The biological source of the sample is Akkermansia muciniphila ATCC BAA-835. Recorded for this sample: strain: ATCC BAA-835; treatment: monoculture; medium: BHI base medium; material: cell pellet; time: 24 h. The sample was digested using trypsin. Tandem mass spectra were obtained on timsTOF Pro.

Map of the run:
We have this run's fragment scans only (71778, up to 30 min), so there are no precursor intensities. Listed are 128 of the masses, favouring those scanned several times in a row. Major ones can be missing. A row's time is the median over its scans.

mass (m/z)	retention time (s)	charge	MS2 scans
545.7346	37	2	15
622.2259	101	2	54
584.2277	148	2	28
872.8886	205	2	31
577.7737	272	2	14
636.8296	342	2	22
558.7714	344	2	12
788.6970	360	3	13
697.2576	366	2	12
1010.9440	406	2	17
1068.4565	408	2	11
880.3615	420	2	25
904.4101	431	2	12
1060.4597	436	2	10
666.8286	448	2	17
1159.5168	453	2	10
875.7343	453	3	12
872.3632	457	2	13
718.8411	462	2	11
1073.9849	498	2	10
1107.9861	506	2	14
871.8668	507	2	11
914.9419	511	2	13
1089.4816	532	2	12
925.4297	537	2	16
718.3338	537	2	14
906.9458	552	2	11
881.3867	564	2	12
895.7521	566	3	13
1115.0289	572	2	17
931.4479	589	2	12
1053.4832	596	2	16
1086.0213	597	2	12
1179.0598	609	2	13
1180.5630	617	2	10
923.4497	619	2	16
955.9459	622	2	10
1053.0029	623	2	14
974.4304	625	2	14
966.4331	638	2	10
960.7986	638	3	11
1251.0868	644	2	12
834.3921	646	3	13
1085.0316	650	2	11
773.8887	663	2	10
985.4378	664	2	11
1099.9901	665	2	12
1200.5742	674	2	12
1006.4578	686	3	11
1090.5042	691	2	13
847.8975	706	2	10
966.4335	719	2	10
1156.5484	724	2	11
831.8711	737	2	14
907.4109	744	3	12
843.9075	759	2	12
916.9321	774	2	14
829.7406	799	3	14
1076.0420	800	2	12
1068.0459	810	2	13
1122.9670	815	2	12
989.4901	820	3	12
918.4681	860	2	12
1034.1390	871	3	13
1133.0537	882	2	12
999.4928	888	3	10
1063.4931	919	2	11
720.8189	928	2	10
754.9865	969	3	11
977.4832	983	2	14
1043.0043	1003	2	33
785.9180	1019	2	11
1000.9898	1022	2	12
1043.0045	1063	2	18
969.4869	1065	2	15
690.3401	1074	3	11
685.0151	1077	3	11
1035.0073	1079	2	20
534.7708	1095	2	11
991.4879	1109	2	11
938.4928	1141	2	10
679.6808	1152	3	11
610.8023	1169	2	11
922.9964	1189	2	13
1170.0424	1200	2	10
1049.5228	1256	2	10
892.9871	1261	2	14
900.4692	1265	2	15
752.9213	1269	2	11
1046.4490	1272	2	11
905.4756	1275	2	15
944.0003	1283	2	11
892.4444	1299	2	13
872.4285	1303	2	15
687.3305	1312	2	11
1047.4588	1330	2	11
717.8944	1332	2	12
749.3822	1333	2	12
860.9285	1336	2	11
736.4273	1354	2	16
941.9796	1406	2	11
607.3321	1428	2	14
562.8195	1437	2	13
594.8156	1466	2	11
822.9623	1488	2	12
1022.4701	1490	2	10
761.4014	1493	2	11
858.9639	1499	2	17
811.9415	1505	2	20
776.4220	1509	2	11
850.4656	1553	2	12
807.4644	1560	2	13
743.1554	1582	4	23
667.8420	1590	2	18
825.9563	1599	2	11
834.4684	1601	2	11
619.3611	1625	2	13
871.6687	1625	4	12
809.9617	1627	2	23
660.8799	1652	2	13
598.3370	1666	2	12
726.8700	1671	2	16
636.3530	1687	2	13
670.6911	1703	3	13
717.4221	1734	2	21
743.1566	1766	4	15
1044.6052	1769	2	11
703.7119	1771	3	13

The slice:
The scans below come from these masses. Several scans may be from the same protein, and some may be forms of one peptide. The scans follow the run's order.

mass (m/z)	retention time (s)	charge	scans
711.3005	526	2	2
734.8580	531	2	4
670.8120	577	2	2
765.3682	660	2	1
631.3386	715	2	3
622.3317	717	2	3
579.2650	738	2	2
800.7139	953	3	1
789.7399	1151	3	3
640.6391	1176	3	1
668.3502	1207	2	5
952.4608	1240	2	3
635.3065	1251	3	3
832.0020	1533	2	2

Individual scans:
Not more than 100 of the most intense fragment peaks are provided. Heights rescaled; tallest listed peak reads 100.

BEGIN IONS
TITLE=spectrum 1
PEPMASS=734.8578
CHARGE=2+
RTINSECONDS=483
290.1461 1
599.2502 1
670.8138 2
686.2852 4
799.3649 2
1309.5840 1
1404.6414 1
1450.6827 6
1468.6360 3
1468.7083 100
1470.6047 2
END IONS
Ions assigned: y2+ = 290.1461, y5+ = 599.2502, y6+ = 686.2852, y7+ = 799.3649, y12++ = 670.8138, parent+ = 1468.7083
Call: KNAENIISGHDDR (highly likely, 90%)

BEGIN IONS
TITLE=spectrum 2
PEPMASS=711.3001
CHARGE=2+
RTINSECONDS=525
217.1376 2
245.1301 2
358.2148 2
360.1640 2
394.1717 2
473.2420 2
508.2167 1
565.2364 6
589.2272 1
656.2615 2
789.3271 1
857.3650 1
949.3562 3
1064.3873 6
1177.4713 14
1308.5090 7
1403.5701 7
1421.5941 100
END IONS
Ions assigned: y3+ = 394.1717, y4+ = 508.2167, y5+ = 565.2364, y7+ = 789.3271, y8+ = 949.3562, y9+ = 1064.3873, y10+ = 1177.4713, y11+ = 1308.5090, b2+ = 245.1301, b3+ = 358.2148, b4+ = 473.2420, b7+ = 857.3650, a2+ = 217.1376, parent+ = 1421.5941
Call: IMIDC[+57.0215]SHGNSC[+57.0215]K (almost certain, 99%)

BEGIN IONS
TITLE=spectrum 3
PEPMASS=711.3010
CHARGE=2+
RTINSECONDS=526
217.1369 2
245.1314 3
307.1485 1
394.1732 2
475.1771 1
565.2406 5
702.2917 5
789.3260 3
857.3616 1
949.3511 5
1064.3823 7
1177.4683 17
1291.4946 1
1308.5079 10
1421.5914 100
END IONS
Same precursor as scan 2 and at about the same time. Recurring here: that scan's b7+, y3+, y5+, y7+, y8+, y9+, y10+ and y11+.
Ions assigned: y3+ = 394.1732, y5+ = 565.2406, y6+ = 702.2917, y7+ = 789.3260, y8+ = 949.3511, y8++ = 475.1771, y9+ = 1064.3823, y10+ = 1177.4683, y11+ = 1308.5079, b2+ = 245.1314, b7+ = 857.3616, y11-NH3+ = 1291.4946, a2+ = 217.1369, parent+ = 1421.5914
Call: IMIDC[+57.0215]SHGNSC[+57.0215]K (almost certain, 99%)

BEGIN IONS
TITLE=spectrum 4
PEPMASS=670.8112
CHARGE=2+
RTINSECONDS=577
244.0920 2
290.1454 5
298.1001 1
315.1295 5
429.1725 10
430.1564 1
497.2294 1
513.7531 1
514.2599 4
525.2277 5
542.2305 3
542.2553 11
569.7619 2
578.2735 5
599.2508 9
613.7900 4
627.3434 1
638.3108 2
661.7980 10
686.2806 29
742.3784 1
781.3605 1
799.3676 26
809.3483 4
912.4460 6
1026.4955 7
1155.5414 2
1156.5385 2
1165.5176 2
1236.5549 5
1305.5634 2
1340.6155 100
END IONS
Relative to scan 1, this peptide measures about 128.09 Da lighter. Shared peaks include that scan's y2+, y5+, y6+ and y7+.
Ions assigned: y2+ = 290.1454, y4+ = 542.2305, y5+ = 599.2508, y6+ = 686.2806, y7+ = 799.3676, y8+ = 912.4460, y9+ = 1026.4955, y9++ = 513.7531, y10+ = 1155.5414, y10++ = 578.2735, y11++ = 613.7900, b3+ = 315.1295, b4+ = 429.1725, b5+ = 542.2553, b7+ = 742.3784, y7-H2O+ = 781.3605, y10-NH3++ = 569.7619, b3-NH3+ = 298.1001, b5-NH3+ = 525.2277, b6-NH3+ = 638.3108, a5+ = 514.2599, parent+ = 1340.6155, int(EN) = 244.0920, y10+ M+1 = 1156.5385
Call: NAENIISGHDDR (almost certain, 99%)

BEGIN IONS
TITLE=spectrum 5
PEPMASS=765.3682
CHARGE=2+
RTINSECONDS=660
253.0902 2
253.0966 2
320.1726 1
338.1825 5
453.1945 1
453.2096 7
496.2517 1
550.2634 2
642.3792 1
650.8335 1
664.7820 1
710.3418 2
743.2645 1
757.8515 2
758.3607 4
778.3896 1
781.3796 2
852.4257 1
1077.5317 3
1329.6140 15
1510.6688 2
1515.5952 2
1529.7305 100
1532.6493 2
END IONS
Ions assigned: y4+ = 496.2517, y6+ = 710.3418, y7+ = 781.3796, y8+ = 852.4257, y10+ = 1077.5317, y12+ = 1329.6140, b3+ = 338.1825, b4+ = 453.2096, b5+ = 550.2634, b3-H2O+ = 320.1726, parent+ = 1529.7305
Call: SIHDPQAAVDYASR (almost certain, 99%)

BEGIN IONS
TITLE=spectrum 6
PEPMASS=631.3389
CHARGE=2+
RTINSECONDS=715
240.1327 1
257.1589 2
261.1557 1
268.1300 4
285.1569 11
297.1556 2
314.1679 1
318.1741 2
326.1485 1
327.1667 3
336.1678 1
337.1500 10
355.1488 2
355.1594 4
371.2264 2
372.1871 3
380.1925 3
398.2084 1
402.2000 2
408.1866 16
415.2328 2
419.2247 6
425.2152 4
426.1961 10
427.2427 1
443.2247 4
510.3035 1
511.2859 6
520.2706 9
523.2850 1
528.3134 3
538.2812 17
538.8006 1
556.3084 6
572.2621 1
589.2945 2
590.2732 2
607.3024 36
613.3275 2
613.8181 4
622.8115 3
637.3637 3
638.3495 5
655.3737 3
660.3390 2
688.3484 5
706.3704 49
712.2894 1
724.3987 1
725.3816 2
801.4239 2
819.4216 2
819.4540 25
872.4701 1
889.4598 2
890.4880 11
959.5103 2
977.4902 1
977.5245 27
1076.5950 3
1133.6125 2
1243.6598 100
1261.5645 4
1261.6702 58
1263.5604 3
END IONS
Ions assigned: y2+ = 261.1557, y3+ = 318.1741, y4+ = 419.2247, y5+ = 520.2706, y6+ = 607.3024, y7+ = 706.3704, y8+ = 819.4540, y9+ = 890.4880, y10+ = 977.5245, y11+ = 1076.5950, y11++ = 538.8006, y12+ = 1133.6125, b3+ = 285.1569, b4+ = 372.1871, b5+ = 443.2247, b6+ = 556.3084, b7+ = 655.3737, y4-NH3+ = 402.2000, y6-H2O+ = 589.2945, y6-NH3+ = 590.2732, y10-H2O+ = 959.5103, b3-NH3+ = 268.1300, b4-NH3+ = 355.1594, b5-H2O+ = 425.2152, b5-NH3+ = 426.1961, b7-H2O+ = 637.3637, b7-NH3+ = 638.3495, b8-H2O+ = 724.3987, b8-NH3+ = 725.3816, a3+ = 257.1589, a6+ = 528.3134, parent+ = 1261.6702, int(VSAI) = 371.2264
Call: QGVSAIVSTTGNK (almost certain, 99%)

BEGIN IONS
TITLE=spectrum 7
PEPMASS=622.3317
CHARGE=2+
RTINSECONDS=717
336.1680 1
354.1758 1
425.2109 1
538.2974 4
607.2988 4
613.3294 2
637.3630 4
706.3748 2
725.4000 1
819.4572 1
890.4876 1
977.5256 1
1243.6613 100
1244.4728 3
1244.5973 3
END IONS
Ions assigned: none made
Call: unassigned

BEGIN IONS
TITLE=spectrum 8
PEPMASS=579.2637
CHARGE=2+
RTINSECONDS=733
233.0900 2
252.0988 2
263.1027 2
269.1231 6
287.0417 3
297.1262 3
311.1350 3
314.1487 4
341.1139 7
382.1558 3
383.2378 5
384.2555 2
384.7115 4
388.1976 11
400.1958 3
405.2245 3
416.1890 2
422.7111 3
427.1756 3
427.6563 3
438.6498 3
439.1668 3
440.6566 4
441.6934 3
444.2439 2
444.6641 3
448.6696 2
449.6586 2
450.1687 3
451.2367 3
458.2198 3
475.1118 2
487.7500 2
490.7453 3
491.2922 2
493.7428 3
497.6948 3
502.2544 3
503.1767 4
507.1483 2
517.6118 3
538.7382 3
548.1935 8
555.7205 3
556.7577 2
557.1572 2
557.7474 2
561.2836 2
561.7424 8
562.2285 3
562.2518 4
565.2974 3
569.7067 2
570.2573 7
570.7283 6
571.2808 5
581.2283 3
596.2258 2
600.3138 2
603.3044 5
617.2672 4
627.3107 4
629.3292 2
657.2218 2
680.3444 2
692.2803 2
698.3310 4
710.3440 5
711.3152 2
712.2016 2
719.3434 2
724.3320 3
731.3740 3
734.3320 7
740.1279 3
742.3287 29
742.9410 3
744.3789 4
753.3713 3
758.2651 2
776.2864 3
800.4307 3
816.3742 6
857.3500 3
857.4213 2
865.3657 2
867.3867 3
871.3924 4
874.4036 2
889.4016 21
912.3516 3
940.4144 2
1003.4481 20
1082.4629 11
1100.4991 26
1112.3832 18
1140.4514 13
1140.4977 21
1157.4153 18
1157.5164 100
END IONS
Ions assigned: y3+ = 383.2378, y5+ = 627.3107, y6+ = 742.3287, y7+ = 889.4016, y8+ = 1003.4481, y9+ = 1100.4991, b3+ = 269.1231, b4+ = 416.1890, b8+ = 912.3516, y6-H2O+ = 724.3320, y7-H2O+ = 871.3924, b3-NH3+ = 252.0988, b7-NH3+ = 758.2651, b9-NH3++ = 497.6948, a4+ = 388.1976, parent-H2O++ = 570.2573, parent+ = 1157.5164
Call: GPNFDEDHVK (almost certain, 99%)

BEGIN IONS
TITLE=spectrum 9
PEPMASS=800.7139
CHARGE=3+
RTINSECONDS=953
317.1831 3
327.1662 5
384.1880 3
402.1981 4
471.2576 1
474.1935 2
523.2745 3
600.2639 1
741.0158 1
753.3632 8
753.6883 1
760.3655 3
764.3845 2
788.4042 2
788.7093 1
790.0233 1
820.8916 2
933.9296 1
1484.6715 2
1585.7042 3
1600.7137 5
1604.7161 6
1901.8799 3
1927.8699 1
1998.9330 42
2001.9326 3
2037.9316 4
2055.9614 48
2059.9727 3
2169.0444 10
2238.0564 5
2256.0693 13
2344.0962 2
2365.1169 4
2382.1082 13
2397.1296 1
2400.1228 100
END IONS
Ions assigned: y7+ = 788.4042, y9++ = 523.2745, y14++ = 820.8916, y16+ = 1901.8799, y17+ = 1998.9330, y18+ = 2055.9614, y19+ = 2169.0444, y20+ = 2256.0693, b5+ = 402.1981, b8+ = 760.3655, y18-H2O+ = 2037.9316, y20-H2O+ = 2238.0564, b4-H2O+ = 327.1662, b5-H2O+ = 384.1880, parent+ = 2400.1228, int(PNFD) = 474.1935
Call: GSSLGPNFDEDHVKEAEEALQK (highly likely, 90%)

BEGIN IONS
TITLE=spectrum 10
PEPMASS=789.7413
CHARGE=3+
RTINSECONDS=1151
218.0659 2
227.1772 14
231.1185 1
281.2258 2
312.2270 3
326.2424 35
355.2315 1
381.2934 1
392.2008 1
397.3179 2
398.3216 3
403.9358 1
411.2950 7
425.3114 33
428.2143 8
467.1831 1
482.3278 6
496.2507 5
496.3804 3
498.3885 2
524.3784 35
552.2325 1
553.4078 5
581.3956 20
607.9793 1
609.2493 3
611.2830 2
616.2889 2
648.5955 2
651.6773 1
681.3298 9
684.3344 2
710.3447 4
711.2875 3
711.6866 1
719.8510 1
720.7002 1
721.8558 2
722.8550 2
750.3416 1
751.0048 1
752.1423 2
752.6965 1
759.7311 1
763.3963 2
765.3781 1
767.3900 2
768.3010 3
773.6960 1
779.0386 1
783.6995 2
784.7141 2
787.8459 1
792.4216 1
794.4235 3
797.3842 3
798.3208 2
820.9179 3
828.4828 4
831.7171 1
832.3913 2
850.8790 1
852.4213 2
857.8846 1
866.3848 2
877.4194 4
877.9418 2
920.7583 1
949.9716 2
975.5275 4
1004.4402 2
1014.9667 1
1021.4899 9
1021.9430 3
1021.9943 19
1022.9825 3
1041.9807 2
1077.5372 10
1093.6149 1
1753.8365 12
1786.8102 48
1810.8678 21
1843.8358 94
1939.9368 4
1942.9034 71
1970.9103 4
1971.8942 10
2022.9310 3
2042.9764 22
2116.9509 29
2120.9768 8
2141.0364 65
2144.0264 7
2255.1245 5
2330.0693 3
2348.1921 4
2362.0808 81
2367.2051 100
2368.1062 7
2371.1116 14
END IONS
Relative to scan 5, the neutral mass is about 837.48 Da heavier. Shared peaks include that scan's y4+, y6+, y8+ and y10+.
Ions assigned: y4+ = 496.2507, y5+ = 611.2830, y6+ = 710.3447, y8+ = 852.4213, y10+ = 1077.5372, y13++ = 721.8558, y14++ = 765.3781, y16+ = 1786.8102, y17+ = 1843.8358, y18+ = 1942.9034, y19++ = 1021.4899, y19+++ = 681.3298, y20+ = 2141.0364, b2+ = 227.1772, b3+ = 326.2424, b4+ = 425.3114, b5+ = 524.3784, b6+ = 581.3956, b16-NH3++ = 820.9179, a4+ = 397.3179, a6+ = 553.4078, parent+ = 2367.2051, int(LVV) = 312.2270, int(VVVG) = 355.2315, int(LVVV) = 411.2950, y19++ M+1 = 1021.9943
Call: LLVVVGPC[+57.0215]SIHDPQAAVDYASR (almost certain, 99%)

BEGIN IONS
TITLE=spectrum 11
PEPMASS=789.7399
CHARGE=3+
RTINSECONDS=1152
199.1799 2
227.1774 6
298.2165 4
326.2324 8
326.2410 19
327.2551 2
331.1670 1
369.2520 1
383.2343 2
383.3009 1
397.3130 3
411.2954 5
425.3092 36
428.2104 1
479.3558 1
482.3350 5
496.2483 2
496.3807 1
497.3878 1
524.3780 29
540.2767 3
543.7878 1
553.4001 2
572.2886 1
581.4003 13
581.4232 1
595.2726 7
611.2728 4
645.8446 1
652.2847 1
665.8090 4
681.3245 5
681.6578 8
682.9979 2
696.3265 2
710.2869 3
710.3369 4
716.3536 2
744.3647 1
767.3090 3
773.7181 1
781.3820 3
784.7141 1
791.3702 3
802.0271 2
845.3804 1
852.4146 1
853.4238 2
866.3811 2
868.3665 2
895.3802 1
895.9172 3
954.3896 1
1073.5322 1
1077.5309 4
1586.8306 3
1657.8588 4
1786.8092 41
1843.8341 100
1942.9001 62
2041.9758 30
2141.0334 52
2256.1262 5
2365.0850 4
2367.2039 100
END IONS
The same precursor as scan 10 and at about the same time. Recurring here: that scan's y6+, y8+, y10+, y16+, y17+, y18+, y19+++ and y20+.
Ions assigned: y4+ = 496.2483, y5+ = 611.2728, y6+ = 710.3369, y7+ = 781.3820, y8+ = 852.4146, y10+ = 1077.5309, y15++ = 845.3804, y16+ = 1786.8092, y17+ = 1843.8341, y18+ = 1942.9001, y19+ = 2041.9758, y19+++ = 681.3245, y20+ = 2141.0334, b2+ = 227.1774, b3+ = 326.2410, b4+ = 425.3092, b5+ = 524.3780, b6+ = 581.4003, b12++ = 645.8446, b15+ = 1586.8306, b16+ = 1657.8588, a2+ = 199.1799, a4+ = 397.3130, a5+ = 496.3807, parent+ = 2367.2039, int(LVVV) = 411.2954, int(PC[+57.0215]SIHD) = 710.2869, y19+++ M+1 = 681.6578
Call: LLVVVGPC[+57.0215]SIHDPQAAVDYASR (almost certain, 99%)

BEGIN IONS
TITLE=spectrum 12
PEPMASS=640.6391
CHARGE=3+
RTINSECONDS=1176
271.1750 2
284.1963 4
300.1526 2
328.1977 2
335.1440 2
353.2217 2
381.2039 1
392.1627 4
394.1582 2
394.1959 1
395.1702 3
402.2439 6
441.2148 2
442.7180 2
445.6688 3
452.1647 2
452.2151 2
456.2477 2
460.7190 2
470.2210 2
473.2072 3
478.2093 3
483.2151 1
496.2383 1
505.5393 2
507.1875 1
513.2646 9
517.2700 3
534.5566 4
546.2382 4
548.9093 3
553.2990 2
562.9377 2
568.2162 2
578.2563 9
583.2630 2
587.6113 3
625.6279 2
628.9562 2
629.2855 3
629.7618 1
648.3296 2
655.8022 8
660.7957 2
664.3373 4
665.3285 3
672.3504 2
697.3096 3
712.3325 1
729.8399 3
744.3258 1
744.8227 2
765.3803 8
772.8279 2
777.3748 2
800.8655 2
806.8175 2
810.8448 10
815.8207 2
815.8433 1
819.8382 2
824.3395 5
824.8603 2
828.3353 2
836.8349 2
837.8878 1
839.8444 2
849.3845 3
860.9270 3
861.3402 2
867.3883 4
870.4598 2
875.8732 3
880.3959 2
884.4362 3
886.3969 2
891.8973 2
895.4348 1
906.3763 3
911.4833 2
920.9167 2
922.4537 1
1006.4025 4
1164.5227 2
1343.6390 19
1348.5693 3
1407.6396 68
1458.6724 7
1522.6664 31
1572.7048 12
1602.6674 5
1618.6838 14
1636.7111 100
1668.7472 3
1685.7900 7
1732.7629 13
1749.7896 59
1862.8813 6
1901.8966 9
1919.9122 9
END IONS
Ions assigned: y3+ = 402.2439, y4+ = 517.2700, y5+ = 664.3373, y6+ = 765.3803, y10++ = 655.8022, y11+ = 1407.6396, y12+ = 1522.6664, y13+ = 1636.7111, y13+++ = 546.2382, y14+ = 1749.7896, y15+ = 1862.8813, b3+ = 284.1963, b5+ = 513.2646, y7-H2O+ = 884.4362, y7-H2O++ = 442.7180, y11-CH4SO+ = 1343.6390, y12-CH4SO+ = 1458.6724, y13-CH4SO+ = 1572.7048, y13-H2O+ = 1618.6838, y14-CH4SO+ = 1685.7900, y14-NH3+ = 1732.7629, b5-NH3+ = 496.2383, int(PFM[+15.9949]) = 392.1627, int(DPFM[+15.9949]) = 507.1875
Call: GLINDPFM[+15.9949]NHTFDINR (almost certain, 99%)

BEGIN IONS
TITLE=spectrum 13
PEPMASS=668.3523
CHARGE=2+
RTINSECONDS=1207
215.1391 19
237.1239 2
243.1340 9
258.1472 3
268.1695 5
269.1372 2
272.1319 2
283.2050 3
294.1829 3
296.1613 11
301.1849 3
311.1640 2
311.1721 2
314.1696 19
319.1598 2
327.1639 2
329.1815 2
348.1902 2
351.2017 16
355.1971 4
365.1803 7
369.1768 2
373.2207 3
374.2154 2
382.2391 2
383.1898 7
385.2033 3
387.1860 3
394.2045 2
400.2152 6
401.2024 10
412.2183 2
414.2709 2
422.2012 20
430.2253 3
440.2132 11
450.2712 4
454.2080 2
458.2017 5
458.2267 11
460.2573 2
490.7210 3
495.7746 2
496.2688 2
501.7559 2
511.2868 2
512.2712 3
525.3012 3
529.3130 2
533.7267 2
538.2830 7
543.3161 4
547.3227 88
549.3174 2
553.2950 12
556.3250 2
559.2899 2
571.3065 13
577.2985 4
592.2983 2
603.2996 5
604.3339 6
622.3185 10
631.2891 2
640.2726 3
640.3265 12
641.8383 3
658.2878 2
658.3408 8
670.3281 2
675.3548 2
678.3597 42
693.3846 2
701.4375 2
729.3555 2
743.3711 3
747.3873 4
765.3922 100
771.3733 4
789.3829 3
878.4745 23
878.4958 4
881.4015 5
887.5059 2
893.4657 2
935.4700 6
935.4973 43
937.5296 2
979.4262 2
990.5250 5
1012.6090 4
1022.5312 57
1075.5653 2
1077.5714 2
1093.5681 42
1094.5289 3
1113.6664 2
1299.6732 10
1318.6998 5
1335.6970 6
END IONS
Ions assigned: y2+ = 294.1829, y3+ = 351.2017, y4+ = 450.2712, y5+ = 547.3227, y6+ = 678.3597, y7+ = 765.3922, y8+ = 878.4745, y9+ = 935.4973, y10+ = 1022.5312, y11+ = 1093.5681, b2+ = 243.1340, b3+ = 314.1696, b4+ = 401.2024, b5+ = 458.2267, b6+ = 571.3065, b7+ = 658.3408, b8+ = 789.3829, y7-H2O+ = 747.3873, y11-H2O+ = 1075.5653, y11-H2O++ = 538.2830, b3-H2O+ = 296.1613, b4-H2O+ = 383.1898, b5-H2O+ = 440.2132, b6-H2O+ = 553.2950, b7-H2O+ = 640.3265, b8-H2O+ = 771.3733, a2+ = 215.1391, a5+ = 430.2253, a6+ = 543.3161, parent+ = 1335.6970, int(LASG) = 329.1815
Call: ELASGLSMPVGFK (almost certain, 99%)

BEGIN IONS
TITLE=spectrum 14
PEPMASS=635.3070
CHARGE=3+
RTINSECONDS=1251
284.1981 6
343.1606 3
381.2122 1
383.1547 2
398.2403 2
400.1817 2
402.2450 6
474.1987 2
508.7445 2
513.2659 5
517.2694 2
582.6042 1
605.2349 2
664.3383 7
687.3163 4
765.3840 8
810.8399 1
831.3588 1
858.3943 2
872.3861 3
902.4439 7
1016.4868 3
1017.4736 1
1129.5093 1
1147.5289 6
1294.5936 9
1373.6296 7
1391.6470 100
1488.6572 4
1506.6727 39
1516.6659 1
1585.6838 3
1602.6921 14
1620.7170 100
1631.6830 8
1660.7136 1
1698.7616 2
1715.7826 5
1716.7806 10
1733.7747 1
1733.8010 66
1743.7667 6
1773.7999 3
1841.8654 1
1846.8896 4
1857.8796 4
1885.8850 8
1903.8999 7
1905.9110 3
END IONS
Against scan 12, the neutral mass is about 16.00 Da lighter. Recurring here: scan 12's b3+, b5+, y3+, y4+, y5+ and y6+. Shifted by that mass: that scan's y11+ to 1391.6470, y12+ to 1506.6727, y13+ to 1620.7170, y14+ to 1733.8010, y15+ to 1846.8896.
Ions assigned: y3+ = 402.2450, y4+ = 517.2694, y5+ = 664.3383, y6+ = 765.3840, y7+ = 902.4439, y8+ = 1016.4868, y8++ = 508.7445, y9+ = 1147.5289, y10+ = 1294.5936, y11+ = 1391.6470, y12+ = 1506.6727, y13+ = 1620.7170, y14+ = 1733.8010, y15+ = 1846.8896, b3+ = 284.1981, b4+ = 398.2403, b5+ = 513.2659, y9-H2O+ = 1129.5093, y11-H2O+ = 1373.6296, y11-H2O++ = 687.3163, y12-H2O+ = 1488.6572, y13-H2O+ = 1602.6921, y14-H2O+ = 1715.7826, y14-NH3+ = 1716.7806, y14-H2O++ = 858.3943, b4-NH3+ = 381.2122, parent+ = 1903.8999, int(IND) = 343.1606, int(NDPF) = 474.1987
Call: GLINDPFMNHTFDINR (almost certain, 99%)

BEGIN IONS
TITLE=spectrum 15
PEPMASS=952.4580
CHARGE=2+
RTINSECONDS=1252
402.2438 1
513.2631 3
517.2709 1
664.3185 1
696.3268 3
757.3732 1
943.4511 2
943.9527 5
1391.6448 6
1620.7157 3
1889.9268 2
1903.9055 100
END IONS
Same neutral mass as scan 14, at another charge and at about the same time. The peaks in common include that scan's b5+, y3+, y4+, y11+ and y13+.
Ions assigned: y3+ = 402.2438, y4+ = 517.2709, y11+ = 1391.6448, y11++ = 696.3268, y13+ = 1620.7157, b5+ = 513.2631, parent-H2O++ = 943.4511, parent+ = 1903.9055
Call: GLINDPFMNHTFDINR (highly likely, 90%)

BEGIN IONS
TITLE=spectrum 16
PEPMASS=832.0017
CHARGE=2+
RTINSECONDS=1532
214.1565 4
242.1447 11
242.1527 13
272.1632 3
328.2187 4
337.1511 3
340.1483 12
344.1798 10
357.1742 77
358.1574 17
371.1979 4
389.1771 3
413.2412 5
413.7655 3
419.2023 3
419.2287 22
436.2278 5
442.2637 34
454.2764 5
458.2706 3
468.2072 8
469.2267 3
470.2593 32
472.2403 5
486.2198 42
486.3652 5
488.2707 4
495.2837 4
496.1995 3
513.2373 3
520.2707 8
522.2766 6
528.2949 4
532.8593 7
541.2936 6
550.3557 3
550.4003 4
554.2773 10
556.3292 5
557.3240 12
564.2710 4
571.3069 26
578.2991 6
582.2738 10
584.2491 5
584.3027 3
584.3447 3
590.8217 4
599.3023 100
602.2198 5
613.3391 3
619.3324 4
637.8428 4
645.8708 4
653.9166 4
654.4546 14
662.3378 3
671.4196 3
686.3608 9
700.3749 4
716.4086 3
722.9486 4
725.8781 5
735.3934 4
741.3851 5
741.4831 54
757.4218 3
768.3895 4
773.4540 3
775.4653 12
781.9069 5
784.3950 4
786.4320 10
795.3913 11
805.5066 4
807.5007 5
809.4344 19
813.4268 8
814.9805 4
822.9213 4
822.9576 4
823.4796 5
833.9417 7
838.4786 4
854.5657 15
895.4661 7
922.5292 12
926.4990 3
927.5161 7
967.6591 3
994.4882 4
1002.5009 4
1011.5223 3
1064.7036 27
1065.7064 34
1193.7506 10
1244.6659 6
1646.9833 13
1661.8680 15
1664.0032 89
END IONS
Ions assigned: y4+ = 486.3652, y6+ = 654.4546, y7+ = 741.4831, y8+ = 854.5657, y9+ = 967.6591, y10+ = 1064.7036, y10++ = 532.8593, y11+ = 1193.7506, y12++ = 653.9166, y14++ = 775.4653, b2+ = 242.1527, b3+ = 357.1742, b4+ = 470.2593, b5+ = 599.3023, b7+ = 809.4344, b8+ = 922.5292, b3-NH3+ = 340.1483, b5-NH3+ = 582.2738, a2+ = 214.1565, a4+ = 442.2637, a5+ = 571.3069, parent-NH3++ = 823.4796, int(DIE) = 358.1574, int(QDIE) = 486.2198, y10+ M+1 = 1065.7064
Call: IQDIEPLISPAILIK (almost certain, 99%)

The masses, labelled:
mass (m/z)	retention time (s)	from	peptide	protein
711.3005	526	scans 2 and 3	IMIDC[+57.0215]SHGNSC[+57.0215]K	Phospho-2-dehydro-3-deoxyheptonate aldolase (B2UQ45)
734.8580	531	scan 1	KNAENIISGHDDR	Phospho-2-dehydro-3-deoxyheptonate aldolase (B2UQ45)
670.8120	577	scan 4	NAENIISGHDDR	Phospho-2-dehydro-3-deoxyheptonate aldolase (B2UQ45)
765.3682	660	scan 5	SIHDPQAAVDYASR	Phospho-2-dehydro-3-deoxyheptonate aldolase (B2UQ45)
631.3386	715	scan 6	QGVSAIVSTTGNK	Phospho-2-dehydro-3-deoxyheptonate aldolase (B2UQ45)
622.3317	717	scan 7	unlabelled	-
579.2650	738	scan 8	GPNFDEDHVK	Phospho-2-dehydro-3-deoxyheptonate aldolase (B2UQ45)
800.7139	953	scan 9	GSSLGPNFDEDHVKEAEEALQK	Phospho-2-dehydro-3-deoxyheptonate aldolase (B2UQ45)
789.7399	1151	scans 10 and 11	LLVVVGPC[+57.0215]SIHDPQAAVDYASR	Phospho-2-dehydro-3-deoxyheptonate aldolase (B2UQ45)
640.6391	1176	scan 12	GLINDPFM[+15.9949]NHTFDINR	Phospho-2-dehydro-3-deoxyheptonate aldolase (B2UQ45)
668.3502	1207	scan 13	ELASGLSMPVGFK	Phospho-2-dehydro-3-deoxyheptonate aldolase (B2UQ45)
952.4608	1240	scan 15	GLINDPFMNHTFDINR	Phospho-2-dehydro-3-deoxyheptonate aldolase (B2UQ45)
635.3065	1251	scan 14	GLINDPFMNHTFDINR	Phospho-2-dehydro-3-deoxyheptonate aldolase (B2UQ45)
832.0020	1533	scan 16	IQDIEPLISPAILIK	Phospho-2-dehydro-3-deoxyheptonate aldolase (B2UQ45)

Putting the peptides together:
- Scans 1, 2, 3, 4, 5, 6, 8, 9, 10, 11, 12, 13, 14, 15 and 16: 11 peptides of Phospho-2-dehydro-3-deoxyheptonate aldolase (Amuc_0744, B2UQ45). These scans cover residues 11-25, 42-76, 107-122, 175-187, 216-228, 236-257 and 264-275 of its 355 residues.